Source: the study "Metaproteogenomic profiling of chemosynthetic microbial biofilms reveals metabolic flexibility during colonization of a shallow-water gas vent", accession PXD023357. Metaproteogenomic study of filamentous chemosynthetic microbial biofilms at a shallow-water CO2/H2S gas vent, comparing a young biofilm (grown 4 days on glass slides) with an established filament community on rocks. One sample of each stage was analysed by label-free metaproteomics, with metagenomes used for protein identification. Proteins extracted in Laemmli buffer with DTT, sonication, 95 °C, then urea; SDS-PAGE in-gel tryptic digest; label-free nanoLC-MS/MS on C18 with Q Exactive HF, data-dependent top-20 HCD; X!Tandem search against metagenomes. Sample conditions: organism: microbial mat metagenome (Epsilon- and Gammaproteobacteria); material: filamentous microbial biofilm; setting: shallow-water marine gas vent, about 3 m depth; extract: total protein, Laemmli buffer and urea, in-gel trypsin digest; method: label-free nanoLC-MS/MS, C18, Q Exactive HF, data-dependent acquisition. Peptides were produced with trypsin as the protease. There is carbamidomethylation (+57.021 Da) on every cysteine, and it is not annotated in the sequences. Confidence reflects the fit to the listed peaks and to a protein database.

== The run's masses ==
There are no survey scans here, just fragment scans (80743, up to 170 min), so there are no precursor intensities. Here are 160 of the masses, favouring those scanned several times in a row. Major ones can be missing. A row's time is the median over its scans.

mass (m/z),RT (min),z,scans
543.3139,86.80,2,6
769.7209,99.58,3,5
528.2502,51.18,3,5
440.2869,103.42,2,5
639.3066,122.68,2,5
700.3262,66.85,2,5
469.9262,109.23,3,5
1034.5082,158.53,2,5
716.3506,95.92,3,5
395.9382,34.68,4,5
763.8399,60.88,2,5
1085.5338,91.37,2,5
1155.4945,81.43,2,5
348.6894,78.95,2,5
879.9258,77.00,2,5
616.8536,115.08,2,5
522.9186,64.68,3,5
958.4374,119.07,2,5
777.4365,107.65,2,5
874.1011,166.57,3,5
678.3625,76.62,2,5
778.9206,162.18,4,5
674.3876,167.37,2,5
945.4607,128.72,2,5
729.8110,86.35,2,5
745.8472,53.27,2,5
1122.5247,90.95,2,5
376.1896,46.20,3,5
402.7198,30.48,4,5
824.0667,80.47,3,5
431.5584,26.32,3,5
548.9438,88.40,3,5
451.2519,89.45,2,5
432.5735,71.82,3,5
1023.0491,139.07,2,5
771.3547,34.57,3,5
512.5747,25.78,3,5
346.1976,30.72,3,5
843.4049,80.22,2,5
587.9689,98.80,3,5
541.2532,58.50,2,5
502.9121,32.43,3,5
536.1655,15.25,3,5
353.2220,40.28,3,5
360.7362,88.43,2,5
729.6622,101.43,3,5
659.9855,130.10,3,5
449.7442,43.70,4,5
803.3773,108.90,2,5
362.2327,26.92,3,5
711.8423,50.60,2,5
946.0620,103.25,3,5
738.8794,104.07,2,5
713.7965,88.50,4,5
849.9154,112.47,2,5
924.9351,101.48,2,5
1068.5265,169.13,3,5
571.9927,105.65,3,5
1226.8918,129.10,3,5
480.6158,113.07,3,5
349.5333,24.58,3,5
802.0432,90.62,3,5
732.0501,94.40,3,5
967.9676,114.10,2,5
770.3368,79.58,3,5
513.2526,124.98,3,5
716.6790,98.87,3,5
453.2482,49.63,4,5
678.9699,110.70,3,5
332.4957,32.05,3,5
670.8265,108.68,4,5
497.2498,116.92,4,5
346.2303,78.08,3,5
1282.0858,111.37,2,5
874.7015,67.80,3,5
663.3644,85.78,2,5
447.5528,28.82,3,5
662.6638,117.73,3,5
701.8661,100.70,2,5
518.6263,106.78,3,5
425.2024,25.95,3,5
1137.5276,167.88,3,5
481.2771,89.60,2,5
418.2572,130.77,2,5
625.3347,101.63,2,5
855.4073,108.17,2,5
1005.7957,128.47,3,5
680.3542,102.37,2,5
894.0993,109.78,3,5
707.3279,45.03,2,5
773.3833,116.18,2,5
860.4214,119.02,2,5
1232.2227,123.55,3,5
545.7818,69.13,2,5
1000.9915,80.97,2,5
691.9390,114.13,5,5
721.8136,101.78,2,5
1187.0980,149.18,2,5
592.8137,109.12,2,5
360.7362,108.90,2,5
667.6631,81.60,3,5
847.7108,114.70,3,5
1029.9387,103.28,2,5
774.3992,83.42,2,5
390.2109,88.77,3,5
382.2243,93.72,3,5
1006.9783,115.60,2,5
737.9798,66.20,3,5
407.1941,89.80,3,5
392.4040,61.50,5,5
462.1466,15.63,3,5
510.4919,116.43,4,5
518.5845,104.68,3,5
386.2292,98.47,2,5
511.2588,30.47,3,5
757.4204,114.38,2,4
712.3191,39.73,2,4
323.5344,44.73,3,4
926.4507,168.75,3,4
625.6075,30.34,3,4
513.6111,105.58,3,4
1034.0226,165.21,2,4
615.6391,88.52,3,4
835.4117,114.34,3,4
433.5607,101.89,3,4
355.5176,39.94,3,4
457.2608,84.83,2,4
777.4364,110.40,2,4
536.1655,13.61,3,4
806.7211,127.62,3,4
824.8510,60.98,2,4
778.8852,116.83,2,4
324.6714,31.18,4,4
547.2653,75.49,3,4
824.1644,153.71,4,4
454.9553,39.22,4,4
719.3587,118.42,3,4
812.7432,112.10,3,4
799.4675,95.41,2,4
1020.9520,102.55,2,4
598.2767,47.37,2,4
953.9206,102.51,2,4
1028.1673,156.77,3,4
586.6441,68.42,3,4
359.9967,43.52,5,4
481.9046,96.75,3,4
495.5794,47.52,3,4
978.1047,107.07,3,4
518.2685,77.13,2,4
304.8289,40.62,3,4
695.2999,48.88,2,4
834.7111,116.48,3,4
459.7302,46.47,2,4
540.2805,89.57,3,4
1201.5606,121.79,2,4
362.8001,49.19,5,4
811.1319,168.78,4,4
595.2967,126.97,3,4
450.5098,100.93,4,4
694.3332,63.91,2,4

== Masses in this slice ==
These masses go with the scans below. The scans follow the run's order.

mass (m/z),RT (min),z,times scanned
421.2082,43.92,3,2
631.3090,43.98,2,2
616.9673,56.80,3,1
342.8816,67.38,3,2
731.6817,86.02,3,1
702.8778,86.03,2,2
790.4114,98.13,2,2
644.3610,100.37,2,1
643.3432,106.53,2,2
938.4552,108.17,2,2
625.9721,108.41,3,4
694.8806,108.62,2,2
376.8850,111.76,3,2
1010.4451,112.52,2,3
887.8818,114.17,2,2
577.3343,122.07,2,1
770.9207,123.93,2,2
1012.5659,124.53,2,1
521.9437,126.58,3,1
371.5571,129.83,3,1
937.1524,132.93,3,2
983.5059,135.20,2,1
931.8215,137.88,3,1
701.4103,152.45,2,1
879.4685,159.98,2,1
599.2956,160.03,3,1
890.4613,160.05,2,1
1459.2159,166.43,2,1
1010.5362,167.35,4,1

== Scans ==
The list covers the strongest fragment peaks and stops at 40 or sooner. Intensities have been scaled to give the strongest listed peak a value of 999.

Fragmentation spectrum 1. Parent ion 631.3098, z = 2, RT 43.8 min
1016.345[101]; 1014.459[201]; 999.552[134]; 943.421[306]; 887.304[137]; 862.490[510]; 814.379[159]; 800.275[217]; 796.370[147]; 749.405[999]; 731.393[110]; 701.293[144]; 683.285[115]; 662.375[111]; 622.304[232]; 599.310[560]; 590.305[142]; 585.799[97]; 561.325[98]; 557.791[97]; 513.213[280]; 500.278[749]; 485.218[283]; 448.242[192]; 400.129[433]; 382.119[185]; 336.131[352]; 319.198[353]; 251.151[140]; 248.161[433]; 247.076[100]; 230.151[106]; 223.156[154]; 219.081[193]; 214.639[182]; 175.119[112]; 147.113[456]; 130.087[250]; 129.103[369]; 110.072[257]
Fragment annotation: nothing assigned
Possible peptides: no reliable match

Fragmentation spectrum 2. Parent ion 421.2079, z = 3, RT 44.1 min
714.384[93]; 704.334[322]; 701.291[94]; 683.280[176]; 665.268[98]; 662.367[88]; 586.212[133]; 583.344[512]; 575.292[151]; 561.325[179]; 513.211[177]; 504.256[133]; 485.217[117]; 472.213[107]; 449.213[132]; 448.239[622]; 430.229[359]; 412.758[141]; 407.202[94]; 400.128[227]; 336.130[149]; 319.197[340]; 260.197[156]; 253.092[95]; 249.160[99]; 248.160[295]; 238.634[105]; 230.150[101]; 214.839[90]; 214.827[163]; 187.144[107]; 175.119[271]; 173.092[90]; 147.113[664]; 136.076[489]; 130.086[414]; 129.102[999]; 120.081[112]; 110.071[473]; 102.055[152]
Fragment annotation: nothing assigned
Possible peptides: no confident match

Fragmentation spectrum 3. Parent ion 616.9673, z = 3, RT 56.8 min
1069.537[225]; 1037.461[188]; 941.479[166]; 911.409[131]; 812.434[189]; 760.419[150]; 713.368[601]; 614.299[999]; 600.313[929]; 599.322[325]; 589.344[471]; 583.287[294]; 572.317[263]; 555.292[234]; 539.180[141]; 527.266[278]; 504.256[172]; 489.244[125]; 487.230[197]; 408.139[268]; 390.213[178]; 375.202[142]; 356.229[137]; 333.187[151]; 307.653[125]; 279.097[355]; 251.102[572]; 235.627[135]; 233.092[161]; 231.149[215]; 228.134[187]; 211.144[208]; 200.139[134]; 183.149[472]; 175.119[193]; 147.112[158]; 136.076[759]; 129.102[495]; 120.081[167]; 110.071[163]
Fragment annotation:
175.119 y1 +R
333.187 y3 +AS
235.627 y4 2+ +H
527.266 y5 +G
614.299 y6 +S
307.653 y6 2+
713.368 y7 +V
812.434 y8 +V
941.479 y9 +E
1069.537 y10 +Q
599.322 y11 2+ +K
279.097 b2 +YD
408.139 b3 +E
539.180 b4 +M
1037.461 b8
251.102 a2
110.071 imm(H)
136.076 imm(Y)
Possible peptides:
1. YDEMIKQEVVSGHASR [99%]

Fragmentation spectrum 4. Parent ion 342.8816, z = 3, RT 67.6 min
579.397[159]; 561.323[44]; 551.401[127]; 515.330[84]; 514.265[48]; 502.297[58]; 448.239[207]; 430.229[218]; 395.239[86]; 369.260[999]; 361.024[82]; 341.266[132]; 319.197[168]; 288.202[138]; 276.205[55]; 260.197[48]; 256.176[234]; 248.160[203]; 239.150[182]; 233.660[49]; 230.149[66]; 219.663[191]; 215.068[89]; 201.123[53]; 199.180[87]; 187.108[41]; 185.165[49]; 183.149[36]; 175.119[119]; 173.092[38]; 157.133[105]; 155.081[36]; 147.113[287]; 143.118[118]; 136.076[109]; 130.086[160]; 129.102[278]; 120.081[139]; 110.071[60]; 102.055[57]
Fragment annotation:
147.113 y1 +K
248.160 y2 +T
319.197 y3 +A
448.239 y4 +E
561.323 y5 +L
256.176 b2 +VR
369.260 b3 +L
233.660 b4 2+ +P
579.397 b5 +L
129.102 y1-H2O
130.086 y1-NH3
230.149 y2-H2O
430.229 y4-H2O
239.150 b2-NH3
120.081 b2-NH3 2+
341.266 a3
551.401 a5
155.081 internal-AT-H2O
173.092 internal-AT
102.055 imm(E)
Possible peptides:
1. VRLPLEATK [99%]

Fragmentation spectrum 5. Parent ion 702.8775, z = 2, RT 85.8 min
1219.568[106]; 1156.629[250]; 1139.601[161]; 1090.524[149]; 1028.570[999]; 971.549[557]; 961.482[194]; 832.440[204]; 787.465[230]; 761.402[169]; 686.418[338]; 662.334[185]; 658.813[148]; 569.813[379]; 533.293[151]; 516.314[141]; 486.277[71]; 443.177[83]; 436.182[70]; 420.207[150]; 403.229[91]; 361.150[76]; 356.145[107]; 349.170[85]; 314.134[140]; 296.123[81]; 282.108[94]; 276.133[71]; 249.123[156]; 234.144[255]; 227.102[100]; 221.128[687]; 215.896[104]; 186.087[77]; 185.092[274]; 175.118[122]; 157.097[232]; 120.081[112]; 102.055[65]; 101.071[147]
Fragment annotation:
175.118 y1 +R
403.229 y3 +VE
516.314 y4 +I
686.418 y6 +GI
787.465 y7 +T
971.549 y9 +P[Oxidation]A
486.277 y9 2+
1028.570 y10 +G
1156.629 y11 +Q
249.123 b2 +TF
1139.601 y11-NH3
569.813 y11-H2O 2+
221.128 a2
157.097 internal-P[Oxidation]A-CO
185.092 internal-P[Oxidation]A
186.087 internal-QG
276.133 internal-FQ
101.071 imm(Q)
102.055 imm(E)
120.081 imm(F)
Possible peptides:
1. TFQGP[Oxidation]ATGIIVER [75%]

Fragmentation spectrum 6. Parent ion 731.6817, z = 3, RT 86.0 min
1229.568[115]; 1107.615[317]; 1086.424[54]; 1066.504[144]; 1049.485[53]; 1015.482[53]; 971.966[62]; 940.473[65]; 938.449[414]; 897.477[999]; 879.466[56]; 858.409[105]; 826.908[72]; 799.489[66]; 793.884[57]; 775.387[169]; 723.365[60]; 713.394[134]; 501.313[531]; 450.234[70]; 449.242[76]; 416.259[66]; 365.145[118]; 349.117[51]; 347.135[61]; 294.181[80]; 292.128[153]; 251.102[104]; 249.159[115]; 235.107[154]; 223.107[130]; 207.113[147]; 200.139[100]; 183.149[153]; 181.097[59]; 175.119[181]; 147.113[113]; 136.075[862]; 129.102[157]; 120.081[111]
Fragment annotation:
175.119 y1 +R
501.313 y4 +PTK
713.394 y6 +PD
897.477 y8 +PS
449.242 y8 2+
1107.615 y10 +PL
793.884 y14 2+
858.409 y15 2+ +E
971.966 y17 2+ +NI
1015.482 y18 2+ +S
251.102 b2 +YS
365.145 b3 +N
1086.424 b9
879.466 y8-H2O
347.135 b3-H2O
223.107 a2
349.117 internal-NSM[Oxidation]
136.075 imm(Y)
Possible peptides:
1. YSNIEMNSM[Oxidation]PLPSPDPTKR [50%]
2. YSNIEM[Oxidation]NSMPLPSPDPTKR [45%]

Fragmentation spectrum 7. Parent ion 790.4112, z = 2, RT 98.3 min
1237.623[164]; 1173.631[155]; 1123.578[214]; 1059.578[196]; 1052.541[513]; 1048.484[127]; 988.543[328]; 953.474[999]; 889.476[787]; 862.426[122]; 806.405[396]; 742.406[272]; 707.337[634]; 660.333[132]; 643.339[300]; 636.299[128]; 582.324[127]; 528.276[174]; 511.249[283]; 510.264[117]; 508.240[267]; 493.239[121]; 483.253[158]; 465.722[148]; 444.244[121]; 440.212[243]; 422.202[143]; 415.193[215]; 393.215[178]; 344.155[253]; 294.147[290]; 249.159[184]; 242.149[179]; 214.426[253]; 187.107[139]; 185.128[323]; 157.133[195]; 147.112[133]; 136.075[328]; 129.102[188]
Fragment annotation:
147.112 y1 +K
294.147 y2 +M[Oxidation]
393.215 y3 +V
508.240 y4 +D
636.299 y5 +Q
707.337 y6 +A
806.405 y7 +V
953.474 y8 +F
1052.541 y9 +V
1123.578 y10 +A
1237.623 y11 +N
185.128 b2 +LA
242.149 b3 +G
528.276 b6 +TNA
129.102 y1-H2O
444.244 y4-CH4SO
643.339 y6-CH4SO
742.406 y7-CH4SO
889.476 y8-CH4SO
988.543 y9-CH4SO
1059.578 y10-CH4SO
440.212 b5-NH3
510.264 b6-H2O
511.249 b6-NH3
157.133 a2
344.155 internal-AGTN
Possible peptides:
1. LAGTNAVFVAQDVM[Oxidation]K [99%]

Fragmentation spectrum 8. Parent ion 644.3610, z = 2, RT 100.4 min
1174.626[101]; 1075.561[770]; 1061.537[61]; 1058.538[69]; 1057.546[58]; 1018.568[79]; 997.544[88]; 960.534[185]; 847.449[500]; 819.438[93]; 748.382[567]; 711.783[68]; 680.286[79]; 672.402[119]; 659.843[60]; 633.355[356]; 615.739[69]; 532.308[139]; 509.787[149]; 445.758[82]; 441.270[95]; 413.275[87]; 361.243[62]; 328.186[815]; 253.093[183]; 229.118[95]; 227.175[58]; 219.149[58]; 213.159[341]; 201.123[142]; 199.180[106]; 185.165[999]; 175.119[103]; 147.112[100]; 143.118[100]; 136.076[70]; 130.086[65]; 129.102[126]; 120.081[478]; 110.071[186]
Fragment annotation:
147.112 y1 +K
361.243 y3 +TL
532.308 y5 +GN
633.355 y6 +T
748.382 y7 +D
847.449 y8 +V
960.534 y9 +L
1075.561 y10 +D
1174.626 y11 +V
213.159 b2 +IV
328.186 b3 +D
441.270 b4 +L
129.102 y1-H2O
130.086 y1-NH3
1057.546 y10-H2O
1058.538 y10-NH3
185.165 a2
413.275 a4
201.123 internal-DL-CO
229.118 internal-DL
Possible peptides:
1. IVDLVDTGNTLK [99%]

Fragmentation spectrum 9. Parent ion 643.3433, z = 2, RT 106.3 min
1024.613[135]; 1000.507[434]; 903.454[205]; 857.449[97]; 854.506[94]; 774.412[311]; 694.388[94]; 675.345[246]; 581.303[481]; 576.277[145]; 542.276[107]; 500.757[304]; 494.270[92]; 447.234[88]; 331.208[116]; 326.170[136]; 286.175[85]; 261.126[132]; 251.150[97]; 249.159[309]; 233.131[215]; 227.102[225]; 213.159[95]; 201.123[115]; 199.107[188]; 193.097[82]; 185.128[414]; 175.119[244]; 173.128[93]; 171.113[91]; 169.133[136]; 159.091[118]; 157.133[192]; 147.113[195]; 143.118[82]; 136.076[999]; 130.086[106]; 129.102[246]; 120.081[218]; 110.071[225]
Fragment annotation: nothing assigned
Possible peptides: unassigned

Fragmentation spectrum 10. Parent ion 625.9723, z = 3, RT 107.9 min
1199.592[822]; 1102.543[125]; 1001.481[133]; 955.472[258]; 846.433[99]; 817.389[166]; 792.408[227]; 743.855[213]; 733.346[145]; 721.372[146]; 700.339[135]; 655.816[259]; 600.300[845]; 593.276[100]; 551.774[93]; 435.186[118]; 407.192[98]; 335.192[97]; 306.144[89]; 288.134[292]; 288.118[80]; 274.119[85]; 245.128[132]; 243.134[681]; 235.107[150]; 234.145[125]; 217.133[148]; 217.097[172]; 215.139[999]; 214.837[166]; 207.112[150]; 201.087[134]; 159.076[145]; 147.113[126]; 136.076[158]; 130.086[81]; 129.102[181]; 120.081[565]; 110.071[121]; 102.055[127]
Fragment annotation: nothing assigned
Possible peptides: none found

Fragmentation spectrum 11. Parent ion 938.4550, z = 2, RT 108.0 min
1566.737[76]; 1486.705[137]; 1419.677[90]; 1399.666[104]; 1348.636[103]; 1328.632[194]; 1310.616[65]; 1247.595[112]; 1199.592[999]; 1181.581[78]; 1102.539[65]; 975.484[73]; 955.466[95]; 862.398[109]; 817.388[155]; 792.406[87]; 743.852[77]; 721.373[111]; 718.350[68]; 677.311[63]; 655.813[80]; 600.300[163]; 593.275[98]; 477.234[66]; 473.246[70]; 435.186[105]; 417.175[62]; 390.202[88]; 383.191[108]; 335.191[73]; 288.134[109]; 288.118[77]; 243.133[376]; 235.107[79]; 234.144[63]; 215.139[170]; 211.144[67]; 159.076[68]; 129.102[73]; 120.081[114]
Fragment annotation: nothing assigned
Possible peptides: no confident match

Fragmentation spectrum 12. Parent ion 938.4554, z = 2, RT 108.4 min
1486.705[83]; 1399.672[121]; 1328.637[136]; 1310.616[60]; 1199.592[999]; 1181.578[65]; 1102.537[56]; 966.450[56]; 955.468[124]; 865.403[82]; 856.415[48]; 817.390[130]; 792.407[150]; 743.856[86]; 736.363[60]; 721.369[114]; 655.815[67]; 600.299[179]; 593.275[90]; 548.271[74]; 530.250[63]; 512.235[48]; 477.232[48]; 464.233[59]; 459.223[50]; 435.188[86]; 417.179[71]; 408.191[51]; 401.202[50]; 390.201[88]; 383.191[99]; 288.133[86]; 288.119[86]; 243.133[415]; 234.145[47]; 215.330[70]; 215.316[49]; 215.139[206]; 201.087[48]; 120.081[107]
Fragment annotation: nothing assigned
Possible peptides: no reliable match

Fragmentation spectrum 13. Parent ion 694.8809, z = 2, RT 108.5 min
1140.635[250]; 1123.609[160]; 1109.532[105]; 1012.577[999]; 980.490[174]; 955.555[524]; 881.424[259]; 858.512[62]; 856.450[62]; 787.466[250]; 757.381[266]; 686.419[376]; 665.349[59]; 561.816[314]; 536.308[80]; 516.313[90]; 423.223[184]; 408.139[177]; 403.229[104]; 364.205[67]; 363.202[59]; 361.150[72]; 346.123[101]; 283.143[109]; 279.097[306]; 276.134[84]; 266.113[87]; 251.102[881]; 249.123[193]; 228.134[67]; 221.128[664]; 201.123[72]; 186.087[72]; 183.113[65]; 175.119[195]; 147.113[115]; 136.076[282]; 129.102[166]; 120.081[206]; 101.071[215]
Fragment annotation:
175.119 y1 +R
403.229 y3 +VE
516.313 y4 +I
686.419 y6 +GI
787.466 y7 +T
955.555 y9 +PA
1012.577 y10 +G
1140.635 y11 +Q
249.123 b2 +TF
1123.609 y11-NH3
561.816 y11-H2O 2+
221.128 a2
186.087 internal-QG
276.134 internal-FQ
101.071 imm(Q)
120.081 imm(F)
Possible peptides:
1. TFQGPATGIIVER [99%]

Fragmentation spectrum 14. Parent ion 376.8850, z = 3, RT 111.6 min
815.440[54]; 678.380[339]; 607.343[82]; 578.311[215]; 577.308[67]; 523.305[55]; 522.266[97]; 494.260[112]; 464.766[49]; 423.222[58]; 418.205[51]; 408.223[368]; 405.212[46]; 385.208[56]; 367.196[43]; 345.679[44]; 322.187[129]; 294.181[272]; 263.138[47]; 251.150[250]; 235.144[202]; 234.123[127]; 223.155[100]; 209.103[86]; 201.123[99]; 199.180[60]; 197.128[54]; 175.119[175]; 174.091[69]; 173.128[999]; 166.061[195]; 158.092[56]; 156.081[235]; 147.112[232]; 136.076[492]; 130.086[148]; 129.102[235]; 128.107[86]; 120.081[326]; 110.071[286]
Fragment annotation:
147.112 y1 +K
294.181 y2 +F
423.222 y3 +E
494.260 y4 +A
607.343 y5 +L
678.380 y6 +A
815.440 y7 +H
408.223 y7 2+
464.766 y8 2+ +I
201.123 b2 +SI
129.102 y1-H2O
130.086 y1-NH3
405.212 y3-H2O
173.128 a2
209.103 internal-HA
223.155 internal-IH-CO
251.150 internal-IH
322.187 internal-IHA
385.208 internal-ALAE
110.071 imm(H)
120.081 imm(F)
Possible peptides:
1. SIIHALAEFK [99%]

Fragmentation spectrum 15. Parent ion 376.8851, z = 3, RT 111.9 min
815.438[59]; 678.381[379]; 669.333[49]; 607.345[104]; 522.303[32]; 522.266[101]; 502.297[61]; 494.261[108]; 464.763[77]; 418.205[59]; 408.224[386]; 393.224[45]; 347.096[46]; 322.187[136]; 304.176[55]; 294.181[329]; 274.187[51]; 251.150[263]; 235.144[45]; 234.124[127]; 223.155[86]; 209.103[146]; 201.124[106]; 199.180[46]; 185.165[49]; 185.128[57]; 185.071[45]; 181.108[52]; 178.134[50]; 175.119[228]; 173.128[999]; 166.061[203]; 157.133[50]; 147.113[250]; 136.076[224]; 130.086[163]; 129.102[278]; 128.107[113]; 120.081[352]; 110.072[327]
Same precursor as scan 14 and at about the same time. The peaks in common include scan 14's y1, y2, y4, y5, y6, y7, y7 2+ and y8 2+.
Fragment annotation:
147.113 y1 +K
294.181 y2 +F
494.261 y4 +AE
607.345 y5 +L
304.176 y5 2+
678.381 y6 +A
815.438 y7 +H
408.224 y7 2+
464.763 y8 2+ +I
201.124 b2 +SI
522.303 b5 +IHA
129.102 y1-H2O
130.086 y1-NH3
173.128 a2
157.133 internal-AL-CO
181.108 internal-HA-CO
185.128 internal-AL
209.103 internal-HA
223.155 internal-IH-CO
251.150 internal-IH
322.187 internal-IHA
393.224 internal-HALA
110.072 imm(H)
120.081 imm(F)
Possible peptides:
1. SIIHALAEFK [99%]

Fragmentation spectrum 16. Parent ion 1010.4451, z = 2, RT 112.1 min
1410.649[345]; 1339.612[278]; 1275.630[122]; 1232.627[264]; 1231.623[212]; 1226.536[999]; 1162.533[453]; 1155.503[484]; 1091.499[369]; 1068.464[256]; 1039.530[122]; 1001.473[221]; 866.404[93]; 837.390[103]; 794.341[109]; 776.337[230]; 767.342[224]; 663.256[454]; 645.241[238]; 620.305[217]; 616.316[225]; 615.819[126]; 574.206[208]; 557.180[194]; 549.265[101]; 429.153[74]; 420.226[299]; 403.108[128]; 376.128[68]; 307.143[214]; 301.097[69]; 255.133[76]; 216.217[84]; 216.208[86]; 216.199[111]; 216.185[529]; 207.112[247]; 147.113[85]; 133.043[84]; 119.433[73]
Fragment annotation:
147.113 y1 +K
307.143 y2 +C
420.226 y3 +L
549.265 y4 +E
620.305 y5 +A
767.342 y6 +M[Oxidation]
866.404 y7 +V
1068.464 y9 +SD
1155.503 y10 +S
1226.536 y11 +A
1339.612 y12 +I
1410.649 y13 +A
794.341 b8
1091.499 y10-CH4SO
1162.533 y11-CH4SO
663.256 b7-H2O
776.337 b8-H2O
207.112 a2
376.128 internal-GCGT
133.043 imm(C(cam))
Possible peptides:
1. SFGCGTAIASSDVM[Oxidation]AELCK [99%]

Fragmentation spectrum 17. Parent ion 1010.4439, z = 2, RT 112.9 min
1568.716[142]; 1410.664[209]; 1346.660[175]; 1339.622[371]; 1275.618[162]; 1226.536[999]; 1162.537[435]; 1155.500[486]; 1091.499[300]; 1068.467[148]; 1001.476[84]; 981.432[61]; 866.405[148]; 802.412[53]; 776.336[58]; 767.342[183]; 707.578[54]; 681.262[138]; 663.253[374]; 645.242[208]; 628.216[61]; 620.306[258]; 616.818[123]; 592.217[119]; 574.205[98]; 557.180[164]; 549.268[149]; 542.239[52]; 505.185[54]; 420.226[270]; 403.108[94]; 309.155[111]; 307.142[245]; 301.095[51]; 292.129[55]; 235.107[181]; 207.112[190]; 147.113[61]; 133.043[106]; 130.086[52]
Same precursor as scan 16. Recurring here: scan 16's y5, y6, y7, y9, y10, y11, y12 and y13.
Fragment annotation:
147.113 y1 +K
307.142 y2 +C
420.226 y3 +L
549.268 y4 +E
620.306 y5 +A
767.342 y6 +M[Oxidation]
866.405 y7 +V
981.432 y8 +D
1068.467 y9 +S
1155.500 y10 +S
1226.536 y11 +A
1339.622 y12 +I
1410.664 y13 +A
1568.716 y15 +GT
235.107 b2 +SF
292.129 b3 +G
681.262 b7
130.086 y1-NH3
802.412 y7-CH4SO
1091.499 y10-CH4SO
1162.537 y11-CH4SO
1275.618 y12-CH4SO
1346.660 y13-CH4SO
592.217 b6-H2O
663.253 b7-H2O
776.336 b8-H2O
207.112 a2
133.043 imm(C(cam))
Possible peptides:
1. SFGCGTAIASSDVM[Oxidation]AELCK [99%]

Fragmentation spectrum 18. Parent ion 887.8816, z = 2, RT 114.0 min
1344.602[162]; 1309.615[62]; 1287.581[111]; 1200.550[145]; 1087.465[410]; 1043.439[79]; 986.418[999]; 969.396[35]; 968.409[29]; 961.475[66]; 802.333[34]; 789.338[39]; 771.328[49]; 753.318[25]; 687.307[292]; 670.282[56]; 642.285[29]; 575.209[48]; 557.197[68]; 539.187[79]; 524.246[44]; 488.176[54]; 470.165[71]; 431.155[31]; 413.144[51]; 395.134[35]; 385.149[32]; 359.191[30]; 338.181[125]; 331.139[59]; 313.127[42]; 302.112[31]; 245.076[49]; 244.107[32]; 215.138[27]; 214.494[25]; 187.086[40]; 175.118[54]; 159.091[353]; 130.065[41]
Fragment annotation:
175.118 y1 +R
338.181 y2 +Y
524.246 y4 +GE
687.307 y5 +Y
802.333 y6 +D
986.418 y8 +PS
1087.465 y9 +T
1200.550 y10 +L
1287.581 y11 +S
1344.602 y12 +G
245.076 b2 +ED
431.155 b3 +W
488.176 b4 +G
575.209 b5 +S
789.338 b7 +LT
968.409 y8-H2O
969.396 y8-NH3
413.144 b3-H2O
470.165 b4-H2O
557.197 b5-H2O
670.282 b6-H2O
771.328 b7-H2O
215.138 internal-LT
244.107 internal-WG
302.112 internal-DW
313.127 internal-WGS-H2O
331.139 internal-WGS
359.191 internal-GSLT
159.091 imm(W)
Possible peptides:
1. EDWGSLTPSDYGEYR [99%]

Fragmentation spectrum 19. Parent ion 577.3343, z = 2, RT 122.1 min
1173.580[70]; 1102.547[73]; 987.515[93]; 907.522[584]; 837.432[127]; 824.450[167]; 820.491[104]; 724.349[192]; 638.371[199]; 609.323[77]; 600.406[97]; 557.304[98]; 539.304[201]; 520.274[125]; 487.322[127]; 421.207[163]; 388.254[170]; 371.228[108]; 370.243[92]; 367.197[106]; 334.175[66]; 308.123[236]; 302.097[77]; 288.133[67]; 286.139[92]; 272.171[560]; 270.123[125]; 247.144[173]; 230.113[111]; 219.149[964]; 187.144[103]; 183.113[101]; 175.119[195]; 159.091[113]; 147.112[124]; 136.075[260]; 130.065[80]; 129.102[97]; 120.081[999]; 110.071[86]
Fragment annotation:
147.112 y1 +K
388.254 y3 +QL
487.322 y4 +V
600.406 y5 +L
820.491 y7 +GY
907.522 y8 +S
247.144 b2 +FV
334.175 b3 +S
129.102 y1-H2O
370.243 y3-H2O
371.228 y3-NH3
219.149 a2
308.123 internal-SGY
421.207 internal-SGYL
120.081 imm(F)
136.075 imm(Y)
Possible peptides:
1. FVSGYLVQLK [99%]

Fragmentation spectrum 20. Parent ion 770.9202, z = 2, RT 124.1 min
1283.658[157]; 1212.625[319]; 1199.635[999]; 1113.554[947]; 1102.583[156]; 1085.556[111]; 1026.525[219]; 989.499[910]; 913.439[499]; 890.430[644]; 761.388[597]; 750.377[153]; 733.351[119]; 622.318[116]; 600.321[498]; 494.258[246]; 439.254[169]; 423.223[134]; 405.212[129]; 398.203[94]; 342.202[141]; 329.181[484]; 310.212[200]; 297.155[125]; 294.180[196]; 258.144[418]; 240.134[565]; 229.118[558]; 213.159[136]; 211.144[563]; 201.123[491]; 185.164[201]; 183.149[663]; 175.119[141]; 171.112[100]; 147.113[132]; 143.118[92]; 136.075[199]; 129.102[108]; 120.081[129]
Fragment annotation:
175.119 y1 +R
761.388 y7
890.430 y8 +E
989.499 y9 +V
1102.583 y10 +I
1199.635 y11 +P
600.321 y11 2+
229.118 b2 +DL
342.202 b3 +L
439.254 b4 +P
1085.556 y10-NH3
201.123 a2
183.149 internal-LP-CO
185.164 internal-IV-CO
211.144 internal-LP
213.159 internal-IV
310.212 internal-PIV
329.181 internal-VQT
Possible peptides:
1. DLLPIVEGSNVQTR [99%]

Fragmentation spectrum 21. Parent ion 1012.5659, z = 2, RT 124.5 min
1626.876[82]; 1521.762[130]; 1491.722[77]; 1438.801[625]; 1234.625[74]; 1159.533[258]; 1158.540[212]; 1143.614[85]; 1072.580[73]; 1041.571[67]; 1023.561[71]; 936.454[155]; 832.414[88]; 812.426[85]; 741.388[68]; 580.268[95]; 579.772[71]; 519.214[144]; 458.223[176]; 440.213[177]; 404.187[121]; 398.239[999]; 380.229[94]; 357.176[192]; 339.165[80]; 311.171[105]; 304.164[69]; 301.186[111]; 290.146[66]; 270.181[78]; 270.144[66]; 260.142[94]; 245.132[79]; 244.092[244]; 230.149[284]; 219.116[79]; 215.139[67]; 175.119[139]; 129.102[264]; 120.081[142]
Fragment annotation:
301.186 y3 +PGK
398.239 y4 +P
741.388 y8
812.426 y9 +A
1072.580 y11 +FI
1143.614 y12 +A
1438.801 y15 +PVV
244.092 b2 +EN
357.176 b3 +I
458.223 b4 +T
1626.876 b16
129.102 y1-H2O
380.229 y4-H2O
339.165 b3-H2O
440.213 b4-H2O
215.139 internal-IT
230.149 internal-TK
270.181 internal-VVA
120.081 imm(F)
Possible peptides:
1. ENITKPVVAFIAGQSAPPGK [99%]

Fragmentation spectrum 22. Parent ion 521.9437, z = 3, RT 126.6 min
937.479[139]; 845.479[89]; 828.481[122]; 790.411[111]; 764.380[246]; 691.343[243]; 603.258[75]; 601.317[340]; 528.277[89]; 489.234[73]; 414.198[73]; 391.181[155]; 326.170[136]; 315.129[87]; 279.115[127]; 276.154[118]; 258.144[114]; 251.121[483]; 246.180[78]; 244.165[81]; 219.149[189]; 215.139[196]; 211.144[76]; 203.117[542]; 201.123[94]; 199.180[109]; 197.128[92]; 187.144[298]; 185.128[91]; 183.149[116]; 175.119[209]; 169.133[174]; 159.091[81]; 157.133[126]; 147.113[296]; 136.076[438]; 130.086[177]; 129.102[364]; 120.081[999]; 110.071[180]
Relative to scan 7, this peptide measures about 16.00 Da lighter. Shared peaks include that scan's b2, b6 and y1. Shifted by that mass: scan 7's y6 to 691.343, y7 to 790.411, y8 to 937.479.
Fragment annotation:
147.113 y1 +K
691.343 y6
790.411 y7 +V
937.479 y8 +F
185.128 b2 +LA
528.277 b6
129.102 y1-H2O
130.086 y1-NH3
157.133 a2
315.129 internal-AQD
414.198 internal-VAQD
120.081 imm(F)
Possible peptides:
1. LAGTNAVFVAQDVMK [90%]

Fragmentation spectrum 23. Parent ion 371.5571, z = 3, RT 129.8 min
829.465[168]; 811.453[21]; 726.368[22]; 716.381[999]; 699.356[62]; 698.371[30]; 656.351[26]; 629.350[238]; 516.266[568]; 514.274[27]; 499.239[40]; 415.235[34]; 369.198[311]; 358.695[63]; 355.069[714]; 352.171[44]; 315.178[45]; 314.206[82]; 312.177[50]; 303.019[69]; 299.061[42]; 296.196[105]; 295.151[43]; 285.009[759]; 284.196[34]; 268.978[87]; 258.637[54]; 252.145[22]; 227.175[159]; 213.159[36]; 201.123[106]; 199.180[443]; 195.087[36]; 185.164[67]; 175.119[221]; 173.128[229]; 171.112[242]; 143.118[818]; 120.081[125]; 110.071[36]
Fragment annotation:
175.119 y1 +R
312.177 y2 +H
369.198 y3 +G
516.266 y4 +F
258.637 y4 2+
629.350 y5 +L
315.178 y5 2+
716.381 y6 +S
358.695 y6 2+
829.465 y7 +L
415.235 y7 2+
171.112 b2 +AV
284.196 b3 +I
295.151 y2-NH3
352.171 y3-NH3
499.239 y4-NH3
698.371 y6-H2O
699.356 y6-NH3
811.453 y7-H2O
143.118 a2
173.128 internal-LS-CO
185.164 internal-VI-CO
195.087 internal-GH
199.180 internal-IL-CO
201.123 internal-LS
213.159 internal-VI
227.175 internal-IL
296.196 internal-ILS-H2O
314.206 internal-ILS
110.071 imm(H)
120.081 imm(F)
Possible peptides:
1. AVILSLFGHR [99%]

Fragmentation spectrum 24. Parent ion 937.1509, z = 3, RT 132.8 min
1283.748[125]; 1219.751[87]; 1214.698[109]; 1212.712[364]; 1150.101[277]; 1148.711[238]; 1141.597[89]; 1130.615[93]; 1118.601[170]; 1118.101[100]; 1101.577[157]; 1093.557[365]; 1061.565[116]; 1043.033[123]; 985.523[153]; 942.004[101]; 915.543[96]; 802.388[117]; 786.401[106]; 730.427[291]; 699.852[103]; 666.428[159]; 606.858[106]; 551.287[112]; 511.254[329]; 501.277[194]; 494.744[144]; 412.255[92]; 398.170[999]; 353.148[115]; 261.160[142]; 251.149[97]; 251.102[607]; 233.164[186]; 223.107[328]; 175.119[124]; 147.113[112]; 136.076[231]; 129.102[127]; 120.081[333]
Fragment annotation:
175.119 y1 +R
730.427 y6
915.543 y8 +GK
1212.712 y11 +PSL
606.858 y11 2+
1283.748 y12 +A
942.004 y18 2+
985.523 y19 2+ +S
1043.033 y20 2+ +D
1093.557 y21 2+ +T
1150.101 y22 2+ +I
251.102 b2 +SY
398.170 b3 +F
511.254 b4 +I
666.428 y6-CH4SO
1148.711 y11-CH4SO
1219.751 y12-CH4SO
1061.565 y21-CH4SO 2+
1118.101 y22-CH4SO 2+
223.107 a2
233.164 internal-FI-CO
261.160 internal-FI
120.081 imm(F)
136.076 imm(Y)
1118.601 y22-CH4SO 2+ isotope
Possible peptides:
1. SYFIITDSGGVQEEAPSLGKPVLVM[Oxidation]R [90%]

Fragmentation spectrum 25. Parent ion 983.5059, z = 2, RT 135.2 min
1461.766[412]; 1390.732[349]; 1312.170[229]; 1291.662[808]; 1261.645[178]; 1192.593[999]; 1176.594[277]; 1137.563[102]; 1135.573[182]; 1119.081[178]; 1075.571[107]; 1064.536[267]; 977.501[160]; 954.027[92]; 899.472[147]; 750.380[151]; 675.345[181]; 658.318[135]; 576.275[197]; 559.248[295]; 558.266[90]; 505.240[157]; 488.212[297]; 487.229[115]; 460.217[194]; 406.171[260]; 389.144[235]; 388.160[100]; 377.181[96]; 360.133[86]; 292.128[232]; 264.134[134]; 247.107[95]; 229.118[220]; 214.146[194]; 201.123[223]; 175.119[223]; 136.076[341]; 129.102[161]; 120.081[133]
Fragment annotation:
175.119 y1 +R
750.380 y6
977.501 y9 +GAV
1064.536 y10 +S
1135.573 y11 +A
1192.593 y12 +G
1291.662 y13 +V
1390.732 y14 +V
1461.766 y15 +A
292.128 b2 +QY
406.171 b3 +N
505.240 b4 +V
576.275 b5 +A
675.345 b6 +V
388.160 b3-H2O
389.144 b3-NH3
487.229 b4-H2O
488.212 b4-NH3
558.266 b5-H2O
559.248 b5-NH3
658.318 b6-NH3
264.134 a2
377.181 internal-YNV
120.081 imm(F)
136.076 imm(Y)
Possible peptides:
1. QYNVAVVGASGAVGEELFR [99%]

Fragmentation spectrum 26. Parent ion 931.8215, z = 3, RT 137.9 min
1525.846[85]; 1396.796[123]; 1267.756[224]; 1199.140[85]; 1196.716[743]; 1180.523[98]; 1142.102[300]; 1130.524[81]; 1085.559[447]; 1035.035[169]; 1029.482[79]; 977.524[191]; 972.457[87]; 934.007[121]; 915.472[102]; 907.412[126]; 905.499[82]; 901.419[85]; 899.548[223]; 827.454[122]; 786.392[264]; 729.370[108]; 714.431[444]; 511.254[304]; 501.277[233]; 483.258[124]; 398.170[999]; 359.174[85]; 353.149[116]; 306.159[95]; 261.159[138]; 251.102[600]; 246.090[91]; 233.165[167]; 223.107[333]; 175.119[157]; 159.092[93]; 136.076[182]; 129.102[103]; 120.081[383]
Relative to scan 24, the neutral mass is about 15.99 Da lighter. Recurring here: that scan's b2, b3, b4 and y1. Shifted by that mass, divided by the ion's charge: that scan's y6 to 714.431, y8 to 899.548, y11 to 1196.716, y12 to 1267.756, y18 2+ to 934.007.
Fragment annotation:
175.119 y1 +R
306.159 y2 +M
714.431 y6
899.548 y8 +GK
1196.716 y11 +PSL
1267.756 y12 +A
1396.796 y13 +E
1525.846 y14 +E
827.454 y15 2+ +Q
905.499 y17 2+ +GV
934.007 y18 2+ +G
977.524 y19 2+ +S
1035.035 y20 2+ +D
1085.559 y21 2+ +T
1142.102 y22 2+ +I
251.102 b2 +SY
398.170 b3 +F
511.254 b4 +I
223.107 a2
483.258 a4
233.165 internal-FI-CO
261.159 internal-FI
120.081 imm(F)
136.076 imm(Y)
Possible peptides:
1. SYFIITDSGGVQEEAPSLGKPVLVMR [99%]

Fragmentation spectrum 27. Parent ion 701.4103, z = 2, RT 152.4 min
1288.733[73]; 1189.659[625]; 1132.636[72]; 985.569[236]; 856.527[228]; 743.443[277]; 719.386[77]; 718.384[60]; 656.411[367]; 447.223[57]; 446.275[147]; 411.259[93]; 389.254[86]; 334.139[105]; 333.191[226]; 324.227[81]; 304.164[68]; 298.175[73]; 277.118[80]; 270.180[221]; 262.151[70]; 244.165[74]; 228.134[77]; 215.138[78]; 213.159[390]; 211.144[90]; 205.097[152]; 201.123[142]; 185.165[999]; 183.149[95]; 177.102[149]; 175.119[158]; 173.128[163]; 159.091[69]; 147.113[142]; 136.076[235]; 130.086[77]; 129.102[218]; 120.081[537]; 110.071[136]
Fragment annotation:
147.113 y1 +K
333.191 y2 +W
446.275 y3 +L
656.411 y5 +PI
743.443 y6 +S
856.527 y7 +L
985.569 y8 +E
1132.636 y9 +F
1189.659 y10 +G
1288.733 y11 +V
213.159 b2 +IV
270.180 b3 +G
129.102 y1-H2O
130.086 y1-NH3
185.165 a2
173.128 internal-LS-CO
177.102 internal-GF-CO
183.149 internal-PI-CO
201.123 internal-LS
205.097 internal-GF
211.144 internal-PI
277.118 internal-FE
298.175 internal-LSP
304.164 internal-VGF
324.227 internal-PIL
334.139 internal-GFE
411.259 internal-LSPI
447.223 internal-GFEL
120.081 imm(F)
159.091 imm(W)
Possible peptides:
1. IVGFELSPILWK [99%]

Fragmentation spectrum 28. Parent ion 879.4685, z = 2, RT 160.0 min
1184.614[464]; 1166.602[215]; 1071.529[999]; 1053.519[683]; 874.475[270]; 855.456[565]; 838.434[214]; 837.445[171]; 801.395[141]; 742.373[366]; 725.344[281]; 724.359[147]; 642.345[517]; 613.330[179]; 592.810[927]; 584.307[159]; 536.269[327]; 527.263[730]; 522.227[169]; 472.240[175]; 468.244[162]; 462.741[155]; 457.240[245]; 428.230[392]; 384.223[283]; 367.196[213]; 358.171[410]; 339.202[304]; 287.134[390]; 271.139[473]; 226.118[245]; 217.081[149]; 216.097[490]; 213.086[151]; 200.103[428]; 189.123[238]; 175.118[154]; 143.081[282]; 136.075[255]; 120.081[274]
Fragment annotation:
189.123 y2 +AV
200.103 b2 +QA
271.139 b3 +A
384.223 b4 +I
613.330 b6 +TQ
742.373 b7 +E
855.456 b8 +I
1071.529 b10 +SE
1184.614 b11 +I
457.240 y6-H2O
367.196 b4-NH3
468.244 b5-NH3
724.359 b7-H2O
725.344 b7-NH3
837.445 b8-H2O
838.434 b8-NH3
1053.519 b10-H2O
1166.602 b11-H2O
143.081 internal-AA
216.097 internal-SGA
217.081 internal-SE
287.134 internal-SGAA
472.240 internal-ITQE
Possible peptides:
1. QAAITQEISEIVSGAAAV [99%]

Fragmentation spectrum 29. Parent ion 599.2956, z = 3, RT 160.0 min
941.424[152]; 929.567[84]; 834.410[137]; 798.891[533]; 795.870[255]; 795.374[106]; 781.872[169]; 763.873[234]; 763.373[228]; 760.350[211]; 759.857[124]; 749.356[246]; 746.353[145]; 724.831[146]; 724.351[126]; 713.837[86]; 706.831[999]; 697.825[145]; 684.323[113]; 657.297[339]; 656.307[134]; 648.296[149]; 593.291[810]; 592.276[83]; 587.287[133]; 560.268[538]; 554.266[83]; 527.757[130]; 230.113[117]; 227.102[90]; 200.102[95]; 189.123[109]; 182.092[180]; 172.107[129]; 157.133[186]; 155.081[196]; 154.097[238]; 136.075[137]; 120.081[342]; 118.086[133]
Fragment annotation:
118.086 y1 +V
189.123 y2 +A
941.424 y10
200.102 b2 +QA
182.092 b2-H2O
724.351 b7-H2O
172.107 a2
593.291 precursor-H2O 3+
Possible peptides:
1. QAAITQEISEIVSGAAAV with a calcium ion in place of two protons (+37.947 Da); the site is not settled [40%]

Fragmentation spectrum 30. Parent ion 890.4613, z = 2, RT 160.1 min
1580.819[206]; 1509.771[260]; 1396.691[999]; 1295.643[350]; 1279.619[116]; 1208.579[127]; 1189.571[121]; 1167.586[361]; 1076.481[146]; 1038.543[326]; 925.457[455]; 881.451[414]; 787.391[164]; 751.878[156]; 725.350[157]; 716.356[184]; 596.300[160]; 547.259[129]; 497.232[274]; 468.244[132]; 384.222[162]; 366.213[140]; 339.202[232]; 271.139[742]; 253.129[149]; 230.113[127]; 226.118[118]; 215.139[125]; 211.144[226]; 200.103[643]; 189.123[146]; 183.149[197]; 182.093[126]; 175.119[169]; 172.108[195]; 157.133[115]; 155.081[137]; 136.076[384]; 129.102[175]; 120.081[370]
Fragment annotation:
189.123 y2 +AV
925.457 y10
1038.543 y11 +I
1167.586 y12 +E
1295.643 y13 +Q
1396.691 y14 +T
1509.771 y15 +I
1580.819 y16 +A
200.103 b2 +QA
271.139 b3 +A
384.222 b4 +I
182.093 b2-H2O
253.129 b3-H2O
366.213 b4-H2O
468.244 b5-NH3
596.300 b6-NH3
725.350 b7-NH3
1076.481 b10-NH3
1189.571 b11-NH3
172.108 a2
881.451 precursor-H2O 2+
215.139 internal-IT
230.113 internal-TQ
Possible peptides:
1. QAAITQEISEIVSGAAAV and a sodium ion in place of a proton (+21.982 Da), position not fixed by the fragments [40%]

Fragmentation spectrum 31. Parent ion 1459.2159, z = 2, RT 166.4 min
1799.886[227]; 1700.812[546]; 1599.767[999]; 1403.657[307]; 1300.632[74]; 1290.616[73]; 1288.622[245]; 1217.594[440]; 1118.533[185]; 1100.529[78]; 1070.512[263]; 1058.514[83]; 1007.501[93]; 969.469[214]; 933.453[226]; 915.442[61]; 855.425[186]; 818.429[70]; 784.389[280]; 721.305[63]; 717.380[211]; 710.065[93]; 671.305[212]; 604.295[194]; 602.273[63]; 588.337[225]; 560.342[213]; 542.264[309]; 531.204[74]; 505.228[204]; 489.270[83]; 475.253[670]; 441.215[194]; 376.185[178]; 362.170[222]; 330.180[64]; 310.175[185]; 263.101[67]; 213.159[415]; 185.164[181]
Fragment annotation:
310.175 y2 +YK
441.215 y3 +M
542.264 y4 +T
671.305 y5 +E
784.389 y6 +L
855.425 y7 +A
969.469 y8 +N
1070.512 y9 +T
1288.622 y11 +AF
1403.657 y12 +D
1599.767 y14 +PV
1799.886 y16 +VT
213.159 b2 +IV
475.253 b4 +FD
588.337 b5 +I
717.380 b6 +E
818.429 b7 +T
933.453 b8 +D
1118.533 b10 +GQ
1217.594 b11 +V
915.442 b8-H2O
1100.529 b10-H2O
1300.632 b12-H2O
185.164 a2
560.342 a5
263.101 internal-FD
362.170 internal-VFD
376.185 internal-FDI
505.228 internal-FDIE
Possible peptides:
1. IVFDIETDGQVTPVDAFTNALETMYK [99%]

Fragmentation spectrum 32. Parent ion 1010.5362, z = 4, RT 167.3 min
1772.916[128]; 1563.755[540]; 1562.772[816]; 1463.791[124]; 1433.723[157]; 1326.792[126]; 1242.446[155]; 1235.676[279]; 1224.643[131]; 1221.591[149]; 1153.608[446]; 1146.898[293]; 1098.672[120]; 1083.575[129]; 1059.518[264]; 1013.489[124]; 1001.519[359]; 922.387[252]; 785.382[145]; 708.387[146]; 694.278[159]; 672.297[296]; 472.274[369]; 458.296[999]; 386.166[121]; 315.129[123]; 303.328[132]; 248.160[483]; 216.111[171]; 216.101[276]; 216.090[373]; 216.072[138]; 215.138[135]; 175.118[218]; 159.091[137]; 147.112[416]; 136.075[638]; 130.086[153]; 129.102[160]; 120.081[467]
Fragment annotation: nothing assigned
Possible peptides: no peptide assigned

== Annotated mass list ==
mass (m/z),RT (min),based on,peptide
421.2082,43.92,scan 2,unassigned
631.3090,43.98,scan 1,unassigned
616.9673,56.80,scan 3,YDEMIKQEVVSGHASR
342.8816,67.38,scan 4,VRLPLEATK
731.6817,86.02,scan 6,YSNIEMNSM[Oxidation]PLPSPDPTKR (site uncertain)
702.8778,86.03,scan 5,TFQGP[Oxidation]ATGIIVER (uncertain)
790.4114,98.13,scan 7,LAGTNAVFVAQDVM[Oxidation]K
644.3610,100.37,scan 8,IVDLVDTGNTLK
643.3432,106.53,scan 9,unassigned
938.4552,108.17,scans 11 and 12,unassigned
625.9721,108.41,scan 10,unassigned
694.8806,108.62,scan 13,TFQGPATGIIVER
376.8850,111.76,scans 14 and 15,SIIHALAEFK
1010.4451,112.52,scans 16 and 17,SFGCGTAIASSDVM[Oxidation]AELCK
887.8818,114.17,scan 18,EDWGSLTPSDYGEYR
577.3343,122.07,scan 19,FVSGYLVQLK
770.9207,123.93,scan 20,DLLPIVEGSNVQTR
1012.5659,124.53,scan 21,ENITKPVVAFIAGQSAPPGK
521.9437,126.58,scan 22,LAGTNAVFVAQDVMK
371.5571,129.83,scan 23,AVILSLFGHR
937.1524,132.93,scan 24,SYFIITDSGGVQEEAPSLGKPVLVM[Oxidation]R
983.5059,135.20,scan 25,QYNVAVVGASGAVGEELFR
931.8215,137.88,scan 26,SYFIITDSGGVQEEAPSLGKPVLVMR
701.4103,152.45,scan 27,IVGFELSPILWK
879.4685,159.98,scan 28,QAAITQEISEIVSGAAAV
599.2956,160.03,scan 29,QAAITQEISEIVSGAAAV with a calcium ion in place of two protons (+37.947 Da); the site is not settled (only a guess)
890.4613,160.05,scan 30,QAAITQEISEIVSGAAAV with a sodium ion in place of a proton (+21.982 Da); the site is not settled (only a guess)
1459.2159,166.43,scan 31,IVFDIETDGQVTPVDAFTNALETMYK
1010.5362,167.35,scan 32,unassigned